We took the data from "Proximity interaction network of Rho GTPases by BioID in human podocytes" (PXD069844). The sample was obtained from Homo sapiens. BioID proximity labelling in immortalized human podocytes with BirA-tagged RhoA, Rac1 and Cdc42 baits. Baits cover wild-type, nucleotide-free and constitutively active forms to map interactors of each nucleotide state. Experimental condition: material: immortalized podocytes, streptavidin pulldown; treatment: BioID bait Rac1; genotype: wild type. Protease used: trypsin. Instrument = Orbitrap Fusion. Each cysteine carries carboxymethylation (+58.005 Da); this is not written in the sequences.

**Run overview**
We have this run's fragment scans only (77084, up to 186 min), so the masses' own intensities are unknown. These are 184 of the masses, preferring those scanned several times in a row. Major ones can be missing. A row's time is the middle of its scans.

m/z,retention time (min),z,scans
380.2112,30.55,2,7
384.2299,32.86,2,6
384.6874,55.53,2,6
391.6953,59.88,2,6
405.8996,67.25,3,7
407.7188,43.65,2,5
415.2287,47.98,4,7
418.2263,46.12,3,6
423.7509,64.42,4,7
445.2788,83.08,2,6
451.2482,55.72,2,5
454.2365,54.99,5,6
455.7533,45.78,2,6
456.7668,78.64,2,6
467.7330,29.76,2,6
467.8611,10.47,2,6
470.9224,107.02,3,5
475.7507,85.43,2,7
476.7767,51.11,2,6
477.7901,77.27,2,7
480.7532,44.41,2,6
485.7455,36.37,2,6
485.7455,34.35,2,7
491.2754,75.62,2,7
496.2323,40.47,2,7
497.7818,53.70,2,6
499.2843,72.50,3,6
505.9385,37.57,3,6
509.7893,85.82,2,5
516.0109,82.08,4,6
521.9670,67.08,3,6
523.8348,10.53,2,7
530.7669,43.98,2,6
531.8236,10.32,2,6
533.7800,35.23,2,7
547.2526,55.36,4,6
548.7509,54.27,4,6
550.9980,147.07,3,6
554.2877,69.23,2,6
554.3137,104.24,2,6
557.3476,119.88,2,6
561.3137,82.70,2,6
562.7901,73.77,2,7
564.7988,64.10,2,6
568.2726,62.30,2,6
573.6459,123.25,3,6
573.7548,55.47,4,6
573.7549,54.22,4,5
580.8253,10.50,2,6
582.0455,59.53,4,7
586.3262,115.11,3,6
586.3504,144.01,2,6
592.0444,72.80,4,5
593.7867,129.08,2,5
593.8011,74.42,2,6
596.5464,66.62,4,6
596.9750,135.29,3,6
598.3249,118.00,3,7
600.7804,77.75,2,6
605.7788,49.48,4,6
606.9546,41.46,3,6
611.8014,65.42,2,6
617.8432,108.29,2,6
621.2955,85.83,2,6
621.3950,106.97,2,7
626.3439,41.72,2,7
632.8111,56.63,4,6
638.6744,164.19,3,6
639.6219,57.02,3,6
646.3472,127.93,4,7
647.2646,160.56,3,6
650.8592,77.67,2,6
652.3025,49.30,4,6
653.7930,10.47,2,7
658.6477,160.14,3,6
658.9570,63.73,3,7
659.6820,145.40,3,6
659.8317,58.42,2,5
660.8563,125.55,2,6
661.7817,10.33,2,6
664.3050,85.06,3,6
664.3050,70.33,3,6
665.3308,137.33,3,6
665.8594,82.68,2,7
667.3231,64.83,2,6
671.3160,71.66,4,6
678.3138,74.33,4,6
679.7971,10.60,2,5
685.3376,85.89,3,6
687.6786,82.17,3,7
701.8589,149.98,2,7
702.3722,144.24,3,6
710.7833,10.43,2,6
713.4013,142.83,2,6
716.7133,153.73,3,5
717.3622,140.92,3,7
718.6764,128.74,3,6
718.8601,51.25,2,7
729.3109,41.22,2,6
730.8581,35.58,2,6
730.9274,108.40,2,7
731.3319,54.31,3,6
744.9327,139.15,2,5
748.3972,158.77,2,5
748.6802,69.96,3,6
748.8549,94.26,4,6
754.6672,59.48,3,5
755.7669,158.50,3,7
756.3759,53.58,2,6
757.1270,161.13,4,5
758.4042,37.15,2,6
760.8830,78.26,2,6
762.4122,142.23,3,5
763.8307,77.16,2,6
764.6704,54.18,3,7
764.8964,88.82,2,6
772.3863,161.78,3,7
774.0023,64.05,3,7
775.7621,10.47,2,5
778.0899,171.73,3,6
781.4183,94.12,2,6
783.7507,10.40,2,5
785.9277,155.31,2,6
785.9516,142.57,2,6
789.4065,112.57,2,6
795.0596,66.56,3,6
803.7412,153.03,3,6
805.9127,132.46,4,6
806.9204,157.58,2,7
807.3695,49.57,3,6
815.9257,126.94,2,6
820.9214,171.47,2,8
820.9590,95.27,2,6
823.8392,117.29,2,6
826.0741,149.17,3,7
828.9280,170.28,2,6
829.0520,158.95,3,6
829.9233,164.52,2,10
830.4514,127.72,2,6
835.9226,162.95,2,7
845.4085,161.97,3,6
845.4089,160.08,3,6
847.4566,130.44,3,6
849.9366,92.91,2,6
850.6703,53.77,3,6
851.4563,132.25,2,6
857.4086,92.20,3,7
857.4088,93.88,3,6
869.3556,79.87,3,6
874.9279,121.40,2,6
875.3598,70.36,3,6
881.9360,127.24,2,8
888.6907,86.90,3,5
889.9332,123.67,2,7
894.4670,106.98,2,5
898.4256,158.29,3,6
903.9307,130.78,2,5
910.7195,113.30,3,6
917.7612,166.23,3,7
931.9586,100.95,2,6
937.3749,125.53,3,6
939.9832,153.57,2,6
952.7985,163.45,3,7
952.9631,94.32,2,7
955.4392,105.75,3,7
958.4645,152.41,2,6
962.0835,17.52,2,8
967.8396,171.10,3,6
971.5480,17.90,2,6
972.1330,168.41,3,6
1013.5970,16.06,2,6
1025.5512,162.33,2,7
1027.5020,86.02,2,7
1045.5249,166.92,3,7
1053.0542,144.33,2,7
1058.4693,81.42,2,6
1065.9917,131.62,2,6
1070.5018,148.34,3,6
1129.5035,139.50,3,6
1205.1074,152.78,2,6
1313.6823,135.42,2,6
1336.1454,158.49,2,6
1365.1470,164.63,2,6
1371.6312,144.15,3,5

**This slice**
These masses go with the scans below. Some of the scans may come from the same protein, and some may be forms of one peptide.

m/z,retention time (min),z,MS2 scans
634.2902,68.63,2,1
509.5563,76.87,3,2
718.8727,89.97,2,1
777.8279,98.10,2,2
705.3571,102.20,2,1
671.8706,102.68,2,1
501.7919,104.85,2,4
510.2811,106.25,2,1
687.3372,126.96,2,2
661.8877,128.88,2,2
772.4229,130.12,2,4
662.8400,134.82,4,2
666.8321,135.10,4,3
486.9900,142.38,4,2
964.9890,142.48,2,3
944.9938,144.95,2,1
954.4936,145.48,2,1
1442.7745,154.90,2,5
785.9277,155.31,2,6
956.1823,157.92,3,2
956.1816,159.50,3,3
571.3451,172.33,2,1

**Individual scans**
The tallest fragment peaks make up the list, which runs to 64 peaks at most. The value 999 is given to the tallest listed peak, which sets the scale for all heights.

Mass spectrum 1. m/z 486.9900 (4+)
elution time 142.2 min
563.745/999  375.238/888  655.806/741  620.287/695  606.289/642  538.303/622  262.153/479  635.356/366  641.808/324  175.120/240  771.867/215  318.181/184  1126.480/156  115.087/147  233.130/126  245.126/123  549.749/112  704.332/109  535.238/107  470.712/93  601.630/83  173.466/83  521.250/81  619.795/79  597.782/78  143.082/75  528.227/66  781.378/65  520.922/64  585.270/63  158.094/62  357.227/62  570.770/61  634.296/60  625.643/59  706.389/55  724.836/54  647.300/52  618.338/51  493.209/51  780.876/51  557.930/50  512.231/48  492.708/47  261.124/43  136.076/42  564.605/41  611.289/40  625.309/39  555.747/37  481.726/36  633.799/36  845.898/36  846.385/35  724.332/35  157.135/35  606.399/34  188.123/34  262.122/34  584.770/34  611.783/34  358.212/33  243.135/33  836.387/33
Peak identities:
115.087 → a2+
136.076 → Imm-Y
143.082 → b2+
158.094 → y1-NH3+
175.120 → y1+
188.123 → y3++
233.130 → int PY-CO
243.135 → int LE
245.126 → y2-NH3+
261.124 → int PY
262.153 → y2+
318.181 → y5++
357.227 → y3-H2O+
358.212 → y3-NH3+
375.238 → y3+
538.303 → y4+
635.356 → y5+
706.389 → y6+
724.332 → y12++
724.836 → y12++ iso1
771.867 → y13-H2O++
780.876 → y13++
781.378 → y13++ iso1
836.387 → y14-H2O++
1126.480 → b10+
Sequence: AALELFEQEGLAPYLSR with a calcium ion in place of two protons (+37.947 Da) (unlocalised)
Reliability: probable, 90%
From: Bifunctional ligase/repressor BirA (birA, P06709, Escherichia coli), a common contaminant

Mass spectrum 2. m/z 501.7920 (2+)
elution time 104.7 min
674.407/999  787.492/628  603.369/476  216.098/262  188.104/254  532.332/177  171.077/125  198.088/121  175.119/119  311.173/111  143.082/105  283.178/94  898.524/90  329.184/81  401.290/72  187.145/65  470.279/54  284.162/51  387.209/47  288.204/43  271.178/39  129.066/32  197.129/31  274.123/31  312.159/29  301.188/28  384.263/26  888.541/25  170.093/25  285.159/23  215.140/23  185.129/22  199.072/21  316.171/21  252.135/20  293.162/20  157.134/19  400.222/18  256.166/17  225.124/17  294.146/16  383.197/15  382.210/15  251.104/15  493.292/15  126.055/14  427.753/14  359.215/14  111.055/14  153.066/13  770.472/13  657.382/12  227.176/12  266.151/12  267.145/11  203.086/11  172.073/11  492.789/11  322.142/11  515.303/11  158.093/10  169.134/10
Peak identities:
143.082 → int AA
157.134 → int LA-CO
158.093 → y1-NH3+
175.119 → y1+
185.129 → int LA
187.145 → int TL-CO
188.104 → a2+
197.129 → int TL-H2O
198.088 → b2-H2O+
199.072 → b2-NH3+
203.086 → int AM
215.140 → int TL
216.098 → b2+
227.176 → int LI
256.166 → int LAA
271.178 → y2-NH3+
274.123 → int AAM
288.204 → y2+
301.188 → a3+
311.173 → b3-H2O+
312.159 → b3-NH3+
316.171 → int AML
329.184 → b3+
382.210 → b4-H2O+
383.197 → b4-NH3+
384.263 → y3-NH3+
387.209 → int LAAM
400.222 → b4+
401.290 → y3+
492.789 → parent-H2O++
515.303 → y4-NH3+
532.332 → y4+
603.369 → y5+
657.382 → y6-NH3+
674.407 → y6+
770.472 → y7-NH3+
787.492 → y7+
888.541 → y8+
Sequence: NTLAAMLIR
Reliability: secure, 99%
From: Bifunctional ligase/repressor BirA (birA, P06709, Escherichia coli), a common contaminant

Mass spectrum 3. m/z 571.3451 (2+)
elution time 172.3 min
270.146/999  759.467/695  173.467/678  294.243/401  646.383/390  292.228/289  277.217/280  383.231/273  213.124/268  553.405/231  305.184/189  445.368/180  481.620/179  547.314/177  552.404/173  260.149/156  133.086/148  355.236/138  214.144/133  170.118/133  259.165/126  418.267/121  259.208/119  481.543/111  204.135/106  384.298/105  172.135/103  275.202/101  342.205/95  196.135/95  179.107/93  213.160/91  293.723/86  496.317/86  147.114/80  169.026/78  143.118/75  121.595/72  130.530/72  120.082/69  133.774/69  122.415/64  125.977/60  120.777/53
Peak identities:
147.114 → y1+
204.135 → y2+
213.124 → b2+
213.160 → int LV
270.146 → b3+
305.184 → y3+
342.205 → int LVE
355.236 → a4+
383.231 → b4+
418.267 → y4+
496.317 → b5+
547.314 → y5+
646.383 → y6+
759.467 → y7+
Sequence: [Formyl]-LAGILVELTGK
Reliability: probable, 90%
From: Bifunctional ligase/repressor BirA (birA, P06709, Escherichia coli), a common contaminant

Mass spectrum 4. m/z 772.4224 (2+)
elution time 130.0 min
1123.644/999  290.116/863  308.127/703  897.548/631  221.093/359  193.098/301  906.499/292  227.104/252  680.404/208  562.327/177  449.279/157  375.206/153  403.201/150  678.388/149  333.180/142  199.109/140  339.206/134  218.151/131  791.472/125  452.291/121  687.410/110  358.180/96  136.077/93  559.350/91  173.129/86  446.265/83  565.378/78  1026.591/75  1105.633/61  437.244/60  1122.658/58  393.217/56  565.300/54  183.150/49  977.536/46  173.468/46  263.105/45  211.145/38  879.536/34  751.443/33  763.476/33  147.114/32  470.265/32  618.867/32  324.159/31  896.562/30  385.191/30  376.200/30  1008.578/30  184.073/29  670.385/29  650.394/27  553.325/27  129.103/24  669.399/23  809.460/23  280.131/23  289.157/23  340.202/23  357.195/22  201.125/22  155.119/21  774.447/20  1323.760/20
Peak identities:
129.103 → y1-H2O+
136.077 → Imm-Y
147.114 → y1+
183.150 → int LP-CO
193.098 → a2+
199.109 → int PE-CO
201.125 → y2-NH3+
211.145 → int LP
218.151 → y2+
221.093 → b2+
227.104 → int PE
280.131 → a3+
290.116 → b3-H2O+
308.127 → b3+
324.159 → int PEP
333.180 → y3+
339.206 → int PIQ
403.201 → b4-H2O+
437.244 → int LPEP
446.265 → y4+
449.279 → y8++
452.291 → int PIQL
470.265 → int QLLN[Deamidated]
553.325 → y10-H2O++
559.350 → y5+
562.327 → y10++
565.300 → int PEPIQ
565.378 → int PIQLL
618.867 → y11++
670.385 → y6-NH3+
678.388 → int PEPIQL
680.404 → int PIQLLN[Deamidated]
687.410 → y6+
897.548 → y8+
1008.578 → y9-H2O+
1026.591 → y9+
1105.633 → y10-H2O+
1123.644 → y10+
1323.760 → y12+
Sequence: GYSLPEPIQLLN[Deamidated]AK
Reliability: secure, 99%
From: Bifunctional ligase/repressor BirA (birA, P06709, Escherichia coli), a common contaminant

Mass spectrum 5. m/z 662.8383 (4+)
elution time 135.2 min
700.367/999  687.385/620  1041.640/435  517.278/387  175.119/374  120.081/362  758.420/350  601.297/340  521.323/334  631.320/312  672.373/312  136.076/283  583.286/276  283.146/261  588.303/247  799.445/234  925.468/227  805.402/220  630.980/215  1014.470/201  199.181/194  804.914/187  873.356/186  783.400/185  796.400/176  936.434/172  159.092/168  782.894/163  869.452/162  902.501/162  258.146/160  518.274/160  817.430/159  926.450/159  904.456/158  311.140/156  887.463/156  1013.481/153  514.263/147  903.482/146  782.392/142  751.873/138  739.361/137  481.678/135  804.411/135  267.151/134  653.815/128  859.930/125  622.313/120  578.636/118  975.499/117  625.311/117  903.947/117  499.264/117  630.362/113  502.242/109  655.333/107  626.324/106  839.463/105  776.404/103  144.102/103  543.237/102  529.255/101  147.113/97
Peak identities: no assignments
Sequence: no peptide assigned

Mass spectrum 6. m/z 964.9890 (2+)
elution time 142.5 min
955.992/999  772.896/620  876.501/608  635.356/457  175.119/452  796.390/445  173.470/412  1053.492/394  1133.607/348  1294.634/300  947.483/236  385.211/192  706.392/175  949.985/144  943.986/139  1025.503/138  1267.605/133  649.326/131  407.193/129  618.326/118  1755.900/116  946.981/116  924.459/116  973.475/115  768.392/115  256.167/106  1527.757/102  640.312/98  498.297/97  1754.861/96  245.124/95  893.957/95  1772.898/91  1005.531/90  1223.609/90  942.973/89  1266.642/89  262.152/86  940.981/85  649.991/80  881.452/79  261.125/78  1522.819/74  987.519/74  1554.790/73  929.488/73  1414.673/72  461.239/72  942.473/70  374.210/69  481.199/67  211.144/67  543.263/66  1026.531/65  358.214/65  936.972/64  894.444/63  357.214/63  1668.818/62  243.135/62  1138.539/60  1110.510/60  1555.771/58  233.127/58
Compared with scan 1, this peptide measures about 15.97 Da lighter. Recurring here: that scan's y1+, y2+, y5+ and y6+. Shifted by that mass, divided by the ion's charge: that scan's b10+ to 1110.510, y13++ to 772.896.
Peak identities:
175.119 → y1+
233.127 → int PY-CO
243.135 → int LE
245.124 → y2-NH3+
256.167 → b3+
261.125 → int PY
262.152 → y2+
357.214 → a4+
358.214 → y3-NH3+
374.210 → int PYL
385.211 → b4+
461.239 → int PYLS
498.297 → b5+
618.326 → y5-NH3+
635.356 → y5+
706.392 → y6+
768.392 → a7+
772.896 → y13++
796.390 → b7+
876.501 → y8+
893.957 → y15++
924.459 → b8+
929.488 → y16++
955.992 → parent-H2O++
987.519 → y9-H2O+
1005.531 → y9+
1025.503 → a9+
1053.492 → b9+
1110.510 → b10+
1133.607 → y10+
1223.609 → b11+
1266.642 → a12+
1267.605 → y11-NH3+
1294.634 → b12+
1414.673 → y12-NH3+
1527.757 → y13-NH3+
1754.861 → b16+
Sequence: AALELFEQEGLAPYLSR, carrying a sodium ion in place of a proton (+21.982 Da) at an undetermined site
Reliability: probable, 90%
From: Bifunctional ligase/repressor BirA (birA, P06709, Escherichia coli), a common contaminant

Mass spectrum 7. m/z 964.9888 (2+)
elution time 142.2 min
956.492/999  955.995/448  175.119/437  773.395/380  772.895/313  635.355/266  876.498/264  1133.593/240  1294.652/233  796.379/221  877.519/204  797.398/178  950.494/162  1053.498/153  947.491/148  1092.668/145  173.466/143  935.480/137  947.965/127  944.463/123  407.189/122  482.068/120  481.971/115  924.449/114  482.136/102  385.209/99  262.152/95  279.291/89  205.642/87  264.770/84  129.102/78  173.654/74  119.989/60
Peak identities:
175.119 → y1+
262.152 → y2+
407.189 → b4+
635.355 → y5+
796.379 → b7+
876.498 → y8+
924.449 → b8+
955.995 → parent-H2O++
956.492 → parent-NH3++
1053.498 → b9+
1133.593 → y10+
1294.652 → b12+
Sequence: AALELFEQEGLAPYLSR, carrying a sodium ion in place of a proton (+21.982 Da) at an undetermined site
Reliability: uncertain, 40%
Other candidates: something else (uncertain, 60%)
From: Bifunctional ligase/repressor BirA (birA, P06709, Escherichia coli), a common contaminant, if the peptide is right

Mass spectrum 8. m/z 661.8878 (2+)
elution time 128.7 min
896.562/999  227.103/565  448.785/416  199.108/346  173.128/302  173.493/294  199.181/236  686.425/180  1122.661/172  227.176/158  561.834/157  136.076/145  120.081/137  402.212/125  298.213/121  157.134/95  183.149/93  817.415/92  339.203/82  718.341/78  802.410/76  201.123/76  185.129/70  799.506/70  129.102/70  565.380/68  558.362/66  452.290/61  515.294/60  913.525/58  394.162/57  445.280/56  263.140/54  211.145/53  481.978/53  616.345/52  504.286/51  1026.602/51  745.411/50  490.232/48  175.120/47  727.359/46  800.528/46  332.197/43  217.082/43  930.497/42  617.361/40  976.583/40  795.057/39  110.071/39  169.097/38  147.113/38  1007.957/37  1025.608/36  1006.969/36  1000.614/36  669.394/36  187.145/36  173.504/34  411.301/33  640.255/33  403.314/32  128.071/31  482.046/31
Peak identities:
129.102 → y1-H2O+
147.113 → y1+
173.128 → a2+
201.123 → b2+
332.197 → y3+
339.203 → int PIQ
445.280 → y4+
448.785 → y8++
452.290 → int PIQL
558.362 → y5+
561.834 → y10++
669.394 → y6-NH3+
686.425 → y6+
799.506 → y7+
896.562 → y8+
1025.608 → y9+
1122.661 → y10+
Sequence: SLPEPIQLLNAK
Reliability: secure, 99%
From: Bifunctional ligase/repressor BirA (birA, P06709, Escherichia coli), a common contaminant

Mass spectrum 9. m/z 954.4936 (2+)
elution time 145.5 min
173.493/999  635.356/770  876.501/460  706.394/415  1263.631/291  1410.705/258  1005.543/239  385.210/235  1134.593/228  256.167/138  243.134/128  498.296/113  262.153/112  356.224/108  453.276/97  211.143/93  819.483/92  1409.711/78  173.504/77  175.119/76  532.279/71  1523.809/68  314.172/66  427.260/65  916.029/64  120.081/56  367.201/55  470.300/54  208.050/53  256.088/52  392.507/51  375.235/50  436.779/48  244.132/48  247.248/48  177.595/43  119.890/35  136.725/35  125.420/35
Against scan 6, this peptide measures about 20.99 Da lighter. The peaks in common include scan 6's b4+, b5+, y1+, y2+, y5+, y6+, y8+ and y9+.
Peak identities:
120.081 → Imm-F
175.119 → y1+
243.134 → int LE
256.167 → b3+
262.153 → y2+
314.172 → int ALE
367.201 → b4-H2O+
375.235 → y3+
385.210 → b4+
427.260 → int ALEL
470.300 → a5+
498.296 → b5+
635.356 → y5+
706.394 → y6+
819.483 → y7+
876.501 → y8+
1005.543 → y9+
1134.593 → y10+
1263.631 → y11+
1410.705 → y12+
Sequence: AALELFEQ[Deamidated]EGLAPYLSR
Reliability: secure, 99%
From: Bifunctional ligase/repressor BirA (birA, P06709, Escherichia coli), a common contaminant

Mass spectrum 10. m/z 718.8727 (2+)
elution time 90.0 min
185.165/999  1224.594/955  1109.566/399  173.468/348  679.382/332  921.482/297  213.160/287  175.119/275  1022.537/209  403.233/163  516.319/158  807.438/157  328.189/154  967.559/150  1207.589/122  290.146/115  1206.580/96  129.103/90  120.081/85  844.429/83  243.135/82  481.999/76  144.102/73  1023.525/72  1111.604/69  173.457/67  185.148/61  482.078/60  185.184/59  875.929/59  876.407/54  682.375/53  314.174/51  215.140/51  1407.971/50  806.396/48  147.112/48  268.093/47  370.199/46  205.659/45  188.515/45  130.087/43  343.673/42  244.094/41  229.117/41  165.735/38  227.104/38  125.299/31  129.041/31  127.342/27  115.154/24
Peak identities:
175.119 → y1+
185.165 → a2+
213.160 → b2+
290.146 → y2+
328.189 → b3+
403.233 → y3+
516.319 → y4+
679.382 → y5+
807.438 → y6+
921.482 → y7+
1022.537 → y8+
1109.566 → y9+
1206.580 → y10-H2O+
1207.589 → y10-NH3+
1224.594 → y10+
Sequence: VIDSTNQYLLDR
Reliability: secure, 99%
From: Bifunctional ligase/repressor BirA (birA, P06709, Escherichia coli), a common contaminant

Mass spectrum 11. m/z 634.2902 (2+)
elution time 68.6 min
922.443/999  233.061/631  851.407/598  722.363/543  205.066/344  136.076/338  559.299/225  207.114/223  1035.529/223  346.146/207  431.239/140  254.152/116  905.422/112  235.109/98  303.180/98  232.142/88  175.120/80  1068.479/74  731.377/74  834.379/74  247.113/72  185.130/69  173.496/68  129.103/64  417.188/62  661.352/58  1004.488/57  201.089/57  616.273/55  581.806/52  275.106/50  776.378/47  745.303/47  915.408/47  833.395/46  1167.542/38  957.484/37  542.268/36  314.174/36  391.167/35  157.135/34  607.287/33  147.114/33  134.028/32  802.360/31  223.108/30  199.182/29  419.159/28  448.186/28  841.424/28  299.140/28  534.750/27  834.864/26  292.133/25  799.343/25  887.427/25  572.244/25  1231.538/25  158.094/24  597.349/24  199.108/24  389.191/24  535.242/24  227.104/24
Peak identities:
136.076 → Imm-Y
157.135 → int IA-CO
158.094 → y1-NH3+
175.120 → y1+
185.130 → int IA
201.089 → int AE
205.066 → a2+
232.142 → y2+
233.061 → b2+
247.113 → int CI-CO
275.106 → int CI
292.133 → int YQ
303.180 → y3+
314.174 → int IAE
346.146 → b3+
389.191 → a4+
417.188 → b4+
431.239 → y4+
542.268 → y5-NH3+
559.299 → y5+
722.363 → y6+
833.395 → y7-H2O+
834.379 → y7-NH3+
851.407 → y7+
905.422 → y8-NH3+
922.443 → y8+
1035.529 → y9+
Sequence: ACIAEYQQAGR
Reliability: secure, 99%
From: Bifunctional ligase/repressor BirA (birA, P06709, Escherichia coli), a common contaminant

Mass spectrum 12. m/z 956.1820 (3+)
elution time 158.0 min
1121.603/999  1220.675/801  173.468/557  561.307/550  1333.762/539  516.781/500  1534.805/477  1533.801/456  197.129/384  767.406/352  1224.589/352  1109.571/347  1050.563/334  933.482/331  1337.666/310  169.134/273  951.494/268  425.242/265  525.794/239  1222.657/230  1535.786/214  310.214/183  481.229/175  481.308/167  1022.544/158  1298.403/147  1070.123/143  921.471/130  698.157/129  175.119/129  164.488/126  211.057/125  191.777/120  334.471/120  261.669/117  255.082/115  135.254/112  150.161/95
Peak identities:
169.134 → int PV-CO
175.119 → y1+
197.129 → int PV
310.214 → int VLP
425.242 → int PVID
767.406 → y13++
921.471 → y7+
933.482 → b10-H2O+
951.494 → b10+
1022.544 → y8+
1050.563 → b11+
1109.571 → y9+
1121.603 → b12+
1220.675 → b13+
1224.589 → y10+
1333.762 → b14+
1337.666 → y11+
1533.801 → y13+
1534.805 → y13+ iso1
Sequence: QILGQLD[Dehydrated]GGSVAVLPVIDSTNQYLLDR
Reliability: outside chance, 25%
Other candidates: QILGQLDGGS[Dehydrated]VAVLPVIDSTNQYLLDR (outside chance, 10%); something else (favoured, 65%)
The doubt is over which residue is modified.
From: Bifunctional ligase/repressor BirA (birA, P06709, Escherichia coli), a common contaminant, if the peptide is right

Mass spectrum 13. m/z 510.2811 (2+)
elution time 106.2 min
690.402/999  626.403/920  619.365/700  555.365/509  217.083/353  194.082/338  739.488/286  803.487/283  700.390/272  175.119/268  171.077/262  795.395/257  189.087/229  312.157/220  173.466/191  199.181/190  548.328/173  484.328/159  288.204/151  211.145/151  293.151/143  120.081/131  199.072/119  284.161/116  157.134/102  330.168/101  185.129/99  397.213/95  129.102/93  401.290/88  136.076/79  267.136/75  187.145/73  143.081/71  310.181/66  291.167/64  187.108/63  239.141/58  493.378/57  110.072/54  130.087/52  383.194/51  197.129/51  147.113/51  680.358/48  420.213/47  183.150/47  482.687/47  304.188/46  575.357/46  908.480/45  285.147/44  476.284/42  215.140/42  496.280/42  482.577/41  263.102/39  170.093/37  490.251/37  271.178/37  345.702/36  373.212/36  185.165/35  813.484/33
Relative to scan 2, the neutral mass is about 16.98 Da heavier. Shared peaks include that scan's y1+, y2+ and y3+.
Peak identities:
175.119 → y1+
189.087 → a2+
199.072 → b2-H2O+
217.083 → b2+
271.178 → y2-NH3+
288.204 → y2+
310.181 → y5++
312.157 → b3-H2O+
330.168 → b3+
345.702 → y6++
383.194 → b4-H2O+
401.290 → y3+
484.328 → y4-CH4SO+
548.328 → y4+
555.365 → y5-CH4SO+
619.365 → y5+
626.403 → y6-CH4SO+
690.402 → y6+
739.488 → y7-CH4SO+
803.487 → y7+
Sequence: N[Deamidated]TLAAM[Oxidation]LIR
Reliability: secure, 98%
From: Bifunctional ligase/repressor BirA (birA, P06709, Escherichia coli), a common contaminant

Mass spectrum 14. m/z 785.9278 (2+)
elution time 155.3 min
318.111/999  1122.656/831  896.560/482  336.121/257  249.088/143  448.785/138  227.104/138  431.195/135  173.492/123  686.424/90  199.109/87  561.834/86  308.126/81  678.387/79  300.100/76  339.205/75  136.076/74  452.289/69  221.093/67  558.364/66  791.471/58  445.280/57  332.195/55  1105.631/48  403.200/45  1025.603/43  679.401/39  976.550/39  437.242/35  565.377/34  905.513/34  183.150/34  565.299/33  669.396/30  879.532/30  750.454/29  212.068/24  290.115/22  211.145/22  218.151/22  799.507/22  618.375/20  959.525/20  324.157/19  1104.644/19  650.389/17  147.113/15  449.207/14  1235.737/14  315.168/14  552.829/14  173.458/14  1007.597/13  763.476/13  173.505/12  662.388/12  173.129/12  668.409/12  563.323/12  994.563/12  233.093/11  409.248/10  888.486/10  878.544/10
Relative to scan 8, the neutral mass is about 248.08 Da heavier. The peaks in common include that scan's y5+, y6+, y7+, y8+, y8++, y9+, y10+ and y10++. Shifted by that mass: that scan's b2+ to 449.207 (b4+ here).
Peak identities:
136.076 → Imm-Y
147.113 → y1+
183.150 → int LP-CO
199.109 → int PE-CO
211.145 → int LP
218.151 → y2+
221.093 → a2+
227.104 → int PE
249.088 → b2+
308.126 → a3+
315.168 → y3-NH3+
318.111 → b3-H2O+
324.157 → int PEP
332.195 → y3+
336.121 → b3+
339.205 → int PIQ
431.195 → b4-H2O+
437.242 → int LPEP
445.280 → y4+
448.785 → y8++
449.207 → b4+
452.289 → int PIQL
552.829 → y10-H2O++
558.364 → y5+
561.834 → y10++
565.299 → int PEPIQ
565.377 → int PIQLL
618.375 → y11++
669.396 → y6-NH3+
678.387 → int PEPIQL
686.424 → y6+
799.507 → y7+
879.532 → y8-NH3+
896.560 → y8+
1007.597 → y9-H2O+
1025.603 → y9+
1104.644 → y10-H2O+
1105.631 → y10-NH3+
1122.656 → y10+
1235.737 → y11+
Sequence: [Formyl]-GYSLPEPIQLLNAK
Reliability: probable, 85%
Other candidates: something else (outside chance, 15%)
From: Bifunctional ligase/repressor BirA (birA, P06709, Escherichia coli), a common contaminant

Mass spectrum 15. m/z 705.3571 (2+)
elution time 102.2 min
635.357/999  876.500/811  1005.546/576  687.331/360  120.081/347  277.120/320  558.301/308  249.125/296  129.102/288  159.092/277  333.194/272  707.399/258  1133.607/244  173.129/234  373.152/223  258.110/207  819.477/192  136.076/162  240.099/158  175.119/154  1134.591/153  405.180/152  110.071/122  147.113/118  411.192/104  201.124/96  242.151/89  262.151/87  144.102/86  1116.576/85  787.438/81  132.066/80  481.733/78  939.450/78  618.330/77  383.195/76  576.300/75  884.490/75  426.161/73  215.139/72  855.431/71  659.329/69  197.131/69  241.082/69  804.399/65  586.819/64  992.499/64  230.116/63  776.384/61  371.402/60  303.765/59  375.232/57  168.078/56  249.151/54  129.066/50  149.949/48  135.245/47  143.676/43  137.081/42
Compared with scan 9, this peptide measures about 498.27 Da lighter. Recurring here: that scan's y1+, y2+, y3+, y5+, y7+, y8+ and y9+.
Peak identities:
120.081 → Imm-F
136.076 → Imm-Y
137.081 → Imm-Y iso1
173.129 → int LS-CO
175.119 → y1+
201.124 → int LS
230.116 → int EQ-CO
240.099 → int EQ-H2O
242.151 → int GLA
249.125 → a2+
258.110 → int EQ
262.151 → y2+
277.120 → b2+
375.232 → y3+
405.180 → b3+
558.301 → y10-H2O++
618.330 → y5-NH3+
635.357 → y5+
819.477 → y7+
876.500 → y8+
1005.546 → y9+
1116.576 → y10-NH3+
1133.607 → y10+
Sequence: FEQEGLAPYLSR
Reliability: secure, 99%
From: Bifunctional ligase/repressor BirA (birA, P06709, Escherichia coli), a common contaminant

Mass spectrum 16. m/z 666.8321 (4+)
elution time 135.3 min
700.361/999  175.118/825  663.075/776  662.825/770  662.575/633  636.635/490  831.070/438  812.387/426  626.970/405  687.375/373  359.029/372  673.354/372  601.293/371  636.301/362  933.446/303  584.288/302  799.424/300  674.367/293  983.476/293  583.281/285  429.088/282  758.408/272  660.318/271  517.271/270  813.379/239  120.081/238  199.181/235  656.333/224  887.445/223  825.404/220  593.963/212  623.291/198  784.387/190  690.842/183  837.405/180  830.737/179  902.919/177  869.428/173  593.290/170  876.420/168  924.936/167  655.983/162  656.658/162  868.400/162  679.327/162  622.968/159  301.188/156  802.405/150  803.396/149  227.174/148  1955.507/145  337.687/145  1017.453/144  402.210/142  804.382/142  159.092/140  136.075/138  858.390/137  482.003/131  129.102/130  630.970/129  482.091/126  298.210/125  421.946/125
Peak identities: no assignments
Sequence: unknown

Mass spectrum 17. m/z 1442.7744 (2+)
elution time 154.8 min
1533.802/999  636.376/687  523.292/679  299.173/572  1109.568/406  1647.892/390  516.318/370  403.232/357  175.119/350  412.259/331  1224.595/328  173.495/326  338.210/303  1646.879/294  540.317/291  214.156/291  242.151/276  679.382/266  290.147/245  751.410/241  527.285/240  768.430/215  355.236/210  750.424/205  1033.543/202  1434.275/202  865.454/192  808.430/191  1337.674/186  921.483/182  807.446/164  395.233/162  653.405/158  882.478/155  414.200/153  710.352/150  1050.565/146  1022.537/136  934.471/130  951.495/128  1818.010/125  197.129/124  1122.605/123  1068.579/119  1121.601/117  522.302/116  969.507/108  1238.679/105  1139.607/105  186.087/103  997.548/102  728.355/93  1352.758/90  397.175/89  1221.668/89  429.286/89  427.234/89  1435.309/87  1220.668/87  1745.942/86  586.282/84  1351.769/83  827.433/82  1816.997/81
Compared with scan 10, the neutral mass is about 1447.80 Da heavier. The peaks in common include scan 10's y3+, y4+, y5+, y6+, y7+, y8+, y9+ and y10+.
Peak identities:
175.119 → y1+
186.087 → int GQ
197.129 → int PV
214.156 → a2+
242.151 → b2+
290.147 → y2+
299.173 → int LGQ
338.210 → b3-NH3+
355.236 → b3+
395.233 → b4-NH3+
403.232 → y3+
412.259 → b4+
414.200 → int GQLD
516.318 → y4+
522.302 → b5-H2O+
523.292 → b5-NH3+
540.317 → b5+
636.376 → b6-NH3+
653.405 → b6+
679.382 → y5+
750.424 → b7-H2O+
751.410 → b7-NH3+
768.430 → b7+
807.446 → y6+
808.430 → b8-NH3+
865.454 → b9-NH3+
882.478 → b9+
921.483 → y7+
951.495 → b10-H2O+
969.507 → b10+
1022.537 → y8+
1050.565 → b11-H2O+
1068.579 → b11+
1109.568 → y9+
1121.601 → b12-H2O+
1122.605 → b12-NH3+
1139.607 → b12+
1220.668 → b13-H2O+
1221.668 → b13-NH3+
1224.595 → y10+
1238.679 → b13+
1337.674 → y11+
1351.769 → b14+
1434.275 → parent-NH3++
1533.802 → y13+
1646.879 → y14+
1647.892 → y14+ iso1
1745.942 → y15+
1816.997 → y16+
1818.010 → y16+ iso1
Sequence: QILGQLDGGSVAVLPVIDSTNQYLLDR
Reliability: secure, 99%
From: Bifunctional ligase/repressor BirA (birA, P06709, Escherichia coli), a common contaminant

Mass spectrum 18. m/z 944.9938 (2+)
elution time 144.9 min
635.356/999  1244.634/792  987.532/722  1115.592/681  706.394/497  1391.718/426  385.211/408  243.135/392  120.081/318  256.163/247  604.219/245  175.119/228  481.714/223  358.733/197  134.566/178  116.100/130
Relative to scan 9, this peptide measures about 19.00 Da lighter. The peaks in common include scan 9's b4+, y1+, y5+ and y6+. Moved by the same mass: scan 9's y10+ to 1115.592, y11+ to 1244.634, y12+ to 1391.718.
Peak identities:
120.081 → Imm-F
175.119 → y1+
243.135 → int LE
385.211 → b4+
635.356 → y5+
706.394 → y6+
987.532 → y9+
1115.592 → y10+
1244.634 → y11+
1391.718 → y12+
Sequence: AALELFEQE[Dehydrated]GLAPYLSR
Reliability: probable, 85%
Other candidates: something else (outside chance, 15%)
From: Bifunctional ligase/repressor BirA (birA, P06709, Escherichia coli), a common contaminant

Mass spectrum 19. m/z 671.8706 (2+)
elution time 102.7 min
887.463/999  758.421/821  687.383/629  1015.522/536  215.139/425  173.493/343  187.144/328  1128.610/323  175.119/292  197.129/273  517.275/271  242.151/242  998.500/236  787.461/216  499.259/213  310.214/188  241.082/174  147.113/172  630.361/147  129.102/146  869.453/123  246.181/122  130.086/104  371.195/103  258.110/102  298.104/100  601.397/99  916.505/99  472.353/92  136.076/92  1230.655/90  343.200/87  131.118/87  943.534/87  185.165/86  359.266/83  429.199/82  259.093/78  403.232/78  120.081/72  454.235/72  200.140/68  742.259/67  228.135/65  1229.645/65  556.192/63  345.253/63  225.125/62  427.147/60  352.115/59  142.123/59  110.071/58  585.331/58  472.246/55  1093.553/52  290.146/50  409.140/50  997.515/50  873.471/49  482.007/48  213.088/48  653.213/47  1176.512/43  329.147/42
Peak identities:
175.119 → y1+
187.144 → a2+
197.129 → b2-H2O+
200.140 → int IN-CO
215.139 → b2+
228.135 → int IN
242.151 → int LQ
258.110 → int QE
290.146 → y2+
310.214 → b3-H2O+
329.147 → int QEA
343.200 → int TLQ
371.195 → int LQE
403.232 → y3+
472.246 → int TLQE
517.275 → y4+
585.331 → b5+
630.361 → y5+
687.383 → y6+
758.421 → y7+
869.453 → y8-H2O+
887.463 → y8+
997.515 → y9-H2O+
998.500 → y9-NH3+
1015.522 → y9+
1128.610 → y10+
1229.645 → y11+
1230.655 → y11+ iso1
Sequence: ITLQEAGINLDR
Reliability: secure, 99%
From: Bifunctional ligase/repressor BirA (birA, P06709, Escherichia coli), a common contaminant

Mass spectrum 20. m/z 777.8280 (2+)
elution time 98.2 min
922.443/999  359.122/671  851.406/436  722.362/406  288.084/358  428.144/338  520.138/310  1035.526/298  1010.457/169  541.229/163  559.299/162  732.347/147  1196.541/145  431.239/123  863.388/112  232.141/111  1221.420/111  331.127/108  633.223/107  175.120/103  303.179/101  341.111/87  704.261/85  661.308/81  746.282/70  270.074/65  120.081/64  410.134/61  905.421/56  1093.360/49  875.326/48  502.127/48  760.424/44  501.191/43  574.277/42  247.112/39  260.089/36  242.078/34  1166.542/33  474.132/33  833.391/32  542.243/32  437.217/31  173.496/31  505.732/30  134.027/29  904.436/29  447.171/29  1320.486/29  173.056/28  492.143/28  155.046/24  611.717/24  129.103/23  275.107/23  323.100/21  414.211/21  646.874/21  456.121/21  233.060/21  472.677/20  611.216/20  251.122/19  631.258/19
Relative to scan 11, this peptide measures about 287.08 Da heavier. The peaks in common include that scan's y2+, y3+, y4+, y5+, y6+, y7+, y8+ and y9+. Shifted by that mass: that scan's b2+ to 520.138 (b5+ here), b3+ to 633.223 (b6+ here), b4+ to 704.261 (b7+ here).
Peak identities:
155.046 → b2-H2O+
173.056 → b2+
175.120 → y1+
232.141 → y2+
233.060 → int AC
247.112 → int CI-CO
260.089 → a3+
270.074 → b3-H2O+
275.107 → int CI
288.084 → b3+
303.179 → y3+
331.127 → a4+
341.111 → b4-H2O+
359.122 → b4+
414.211 → y4-NH3+
431.239 → y4+
492.143 → a5+
502.127 → b5-H2O+
520.138 → b5+
559.299 → y5+
633.223 → b6+
704.261 → b7+
722.362 → y6+
833.391 → y7-H2O+
851.406 → y7+
904.436 → y8-H2O+
905.421 → y8-NH3+
922.443 → y8+
1035.526 → y9+
1196.541 → y10+
Sequence: [Formyl]-SGDACIAEYQQAGR
Reliability: probable, 85%
Other candidates: something else (outside chance, 15%)
From: Bifunctional ligase/repressor BirA (birA, P06709, Escherichia coli), a common contaminant

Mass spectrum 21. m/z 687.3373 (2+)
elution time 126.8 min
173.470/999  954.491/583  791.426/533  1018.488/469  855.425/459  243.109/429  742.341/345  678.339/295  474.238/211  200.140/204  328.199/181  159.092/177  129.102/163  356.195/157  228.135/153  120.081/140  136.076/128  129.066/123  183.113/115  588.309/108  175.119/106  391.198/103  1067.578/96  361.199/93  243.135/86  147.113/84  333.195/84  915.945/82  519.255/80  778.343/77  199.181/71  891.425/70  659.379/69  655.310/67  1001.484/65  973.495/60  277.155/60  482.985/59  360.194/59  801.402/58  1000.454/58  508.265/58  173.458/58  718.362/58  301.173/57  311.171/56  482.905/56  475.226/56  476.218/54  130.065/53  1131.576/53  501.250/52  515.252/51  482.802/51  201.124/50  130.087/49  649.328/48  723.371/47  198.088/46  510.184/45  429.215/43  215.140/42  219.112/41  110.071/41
Peak identities:
120.081 → Imm-F
129.066 → b2+
136.076 → Imm-Y
159.092 → Imm-W
175.119 → y1+
243.109 → b3+
328.199 → a4+
356.195 → b4+
361.199 → y2+
391.198 → int NLY
501.250 → b5-H2O+
508.265 → y3+
519.255 → b5+
655.310 → y4+
678.339 → parent-H2O++
742.341 → y5+
791.426 → y6-CH4SO+
855.425 → y6+
954.491 → y7-CH4SO+
1000.454 → y7-H2O+
1018.488 → y7+
1067.578 → y8-CH4SO+
1131.576 → y8+
Sequence: GANLYLSM[Oxidation]FWR
Reliability: secure, 99%
From: Bifunctional ligase/repressor BirA (birA, P06709, Escherichia coli), a common contaminant

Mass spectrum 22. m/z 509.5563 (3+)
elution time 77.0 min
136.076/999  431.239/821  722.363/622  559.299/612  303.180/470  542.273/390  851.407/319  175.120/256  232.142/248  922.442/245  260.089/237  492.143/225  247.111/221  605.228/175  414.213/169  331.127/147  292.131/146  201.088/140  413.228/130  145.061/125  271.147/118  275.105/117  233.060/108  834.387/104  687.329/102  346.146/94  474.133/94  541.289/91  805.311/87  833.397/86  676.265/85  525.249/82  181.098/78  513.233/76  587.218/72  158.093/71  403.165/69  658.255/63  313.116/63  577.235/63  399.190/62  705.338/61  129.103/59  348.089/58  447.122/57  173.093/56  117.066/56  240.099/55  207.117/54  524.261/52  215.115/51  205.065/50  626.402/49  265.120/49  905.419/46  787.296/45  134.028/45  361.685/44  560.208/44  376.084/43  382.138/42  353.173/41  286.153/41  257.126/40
Against scan 20, this peptide measures about 27.99 Da lighter. Recurring here: that scan's y1+, y2+, y3+, y4+, y5+, y6+, y7+ and y8+. Shifted by that mass: that scan's b2+ to 145.061, b3+ to 260.089, b4+ to 331.127, b5+ to 492.143, b6+ to 605.228.
Peak identities:
117.066 → a2+
136.076 → Imm-Y
145.061 → b2+
158.093 → y1-NH3+
173.093 → int AE-CO
175.120 → y1+
201.088 → int AE
205.065 → int AC-CO
215.115 → y2-NH3+
232.142 → y2+
233.060 → int AC
247.111 → int CI-CO
257.126 → int QQ
260.089 → b3+
275.105 → int CI
286.153 → y3-NH3+
292.131 → int YQ
303.180 → y3+
313.116 → b4-H2O+
331.127 → b4+
346.146 → int ACI
348.089 → int DAC
353.173 → y6-NH3++
361.685 → y6++
413.228 → y4-H2O+
414.213 → y4-NH3+
431.239 → y4+
474.133 → b5-H2O+
492.143 → b5+
542.273 → y5-NH3+
559.299 → y5+
577.235 → a6+
587.218 → b6-H2O+
605.228 → b6+
658.255 → b7-H2O+
676.265 → b7+
705.338 → y6-NH3+
722.363 → y6+
787.296 → b8-H2O+
805.311 → b8+
833.397 → y7-H2O+
834.387 → y7-NH3+
851.407 → y7+
905.419 → y8-NH3+
922.442 → y8+
Sequence: SGDACIAEYQQAGR
Reliability: secure, 99%
From: Bifunctional ligase/repressor BirA (birA, P06709, Escherichia coli), a common contaminant

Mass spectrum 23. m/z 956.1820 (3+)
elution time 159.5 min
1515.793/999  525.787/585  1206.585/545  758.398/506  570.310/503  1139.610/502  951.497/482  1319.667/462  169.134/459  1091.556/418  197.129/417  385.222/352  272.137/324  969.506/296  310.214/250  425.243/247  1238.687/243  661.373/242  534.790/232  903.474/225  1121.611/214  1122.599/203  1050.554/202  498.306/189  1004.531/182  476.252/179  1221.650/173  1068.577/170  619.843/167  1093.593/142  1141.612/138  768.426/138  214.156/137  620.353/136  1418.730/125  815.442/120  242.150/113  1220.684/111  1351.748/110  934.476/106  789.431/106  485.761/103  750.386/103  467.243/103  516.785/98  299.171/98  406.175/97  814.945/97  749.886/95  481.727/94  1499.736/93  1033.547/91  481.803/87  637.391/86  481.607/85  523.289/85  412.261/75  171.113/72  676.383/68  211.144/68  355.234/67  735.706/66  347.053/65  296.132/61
Relative to scan 17, this peptide measures about 18.01 Da lighter. The peaks in common include scan 17's b3+, b4+, b7+, b10+, b11+, b12+, b13+ and b14+. Moved by the same mass: scan 17's y2+ to 272.137, y3+ to 385.222, y4+ to 498.306, y5+ to 661.373, y6+ to 789.431.
Peak identities:
169.134 → int PV-CO
171.113 → int LG
197.129 → int PV
211.144 → int LP
214.156 → a2+
242.150 → b2+
272.137 → y2+
299.171 → int LGQ
310.214 → int VLP
355.234 → b3+
385.222 → y3+
406.175 → int NQY
412.261 → b4+
425.243 → int PVID
498.306 → y4+
523.289 → b5-NH3+
661.373 → y5+
749.886 → y13-NH3++
750.386 → y13-NH3++ iso1
758.398 → y13++
768.426 → b7+
789.431 → y6+
814.945 → y14++
815.442 → y14++ iso1
903.474 → y7+
951.497 → b10-H2O+
969.506 → b10+
1004.531 → y8+
1050.554 → b11-H2O+
1068.577 → b11+
1091.556 → y9+
1121.611 → b12-H2O+
1122.599 → b12-NH3+
1139.610 → b12+
1206.585 → y10+
1220.684 → b13-H2O+
1221.650 → b13-NH3+
1238.687 → b13+
1319.667 → y11+
1351.748 → b14+
1418.730 → y12+
1515.793 → y13+
Sequence: QILGQLDGGSVAVLPVIDSTNQYLLD[Dehydrated]R
Reliability: probable, 85%
Other candidates: something else (outside chance, 15%)
From: Bifunctional ligase/repressor BirA (birA, P06709, Escherichia coli), a common contaminant

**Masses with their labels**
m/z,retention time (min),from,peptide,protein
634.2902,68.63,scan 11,ACIAEYQQAGR,"birA of Escherichia coli, a contaminant"
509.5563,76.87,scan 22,SGDACIAEYQQAGR,"birA of Escherichia coli, a contaminant"
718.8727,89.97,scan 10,VIDSTNQYLLDR,"birA of Escherichia coli, a contaminant"
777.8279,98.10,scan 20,[Formyl]-SGDACIAEYQQAGR,"birA of Escherichia coli, a contaminant"
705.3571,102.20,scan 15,FEQEGLAPYLSR,"birA of Escherichia coli, a contaminant"
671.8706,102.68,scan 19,ITLQEAGINLDR,"birA of Escherichia coli, a contaminant"
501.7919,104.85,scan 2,NTLAAMLIR,"birA of Escherichia coli, a contaminant"
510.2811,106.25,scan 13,N[Deamidated]TLAAM[Oxidation]LIR,"birA of Escherichia coli, a contaminant"
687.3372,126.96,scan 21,GANLYLSM[Oxidation]FWR,"birA of Escherichia coli, a contaminant"
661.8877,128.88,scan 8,SLPEPIQLLNAK,"birA of Escherichia coli, a contaminant"
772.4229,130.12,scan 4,GYSLPEPIQLLN[Deamidated]AK,"birA of Escherichia coli, a contaminant"
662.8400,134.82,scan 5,unassigned,-
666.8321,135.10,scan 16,unassigned,-
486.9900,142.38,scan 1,"AALELFEQEGLAPYLSR, carrying a calcium ion in place of two protons (+37.947 Da) at an undetermined site","birA of Escherichia coli, a contaminant"
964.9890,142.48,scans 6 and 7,"AALELFEQEGLAPYLSR plus a sodium ion in place of a proton (+21.982 Da), site not determined","birA of Escherichia coli, a contaminant"
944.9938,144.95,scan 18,AALELFEQE[Dehydrated]GLAPYLSR,"birA of Escherichia coli, a contaminant"
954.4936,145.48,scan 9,AALELFEQ[Deamidated]EGLAPYLSR,"birA of Escherichia coli, a contaminant"
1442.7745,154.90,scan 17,QILGQLDGGSVAVLPVIDSTNQYLLDR,"birA of Escherichia coli, a contaminant"
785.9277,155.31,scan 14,[Formyl]-GYSLPEPIQLLNAK,"birA of Escherichia coli, a contaminant"
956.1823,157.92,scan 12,QILGQLD[Dehydrated]GGSVAVLPVIDSTNQYLLDR (only a guess),"birA of Escherichia coli, a contaminant, if the peptide is right"
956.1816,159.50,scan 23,QILGQLDGGSVAVLPVIDSTNQYLLD[Dehydrated]R,"birA of Escherichia coli, a contaminant"
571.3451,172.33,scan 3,[Formyl]-LAGILVELTGK,"birA of Escherichia coli, a contaminant"

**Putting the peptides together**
- Scans 1, 2, 3, 4, 6, 8, 9, 10, 11, 13, 14, 15, 17, 18, 19, 20, 21, 22 and 23: 12 peptides of Bifunctional ligase/repressor BirA (birA, P06709, Escherichia coli), a common contaminant. These scans cover residues 57-97, 103-116, 128-138, 184-194, 224-244 and 248-264 of its 321 residues. Scans 7 and 12 may belong here too.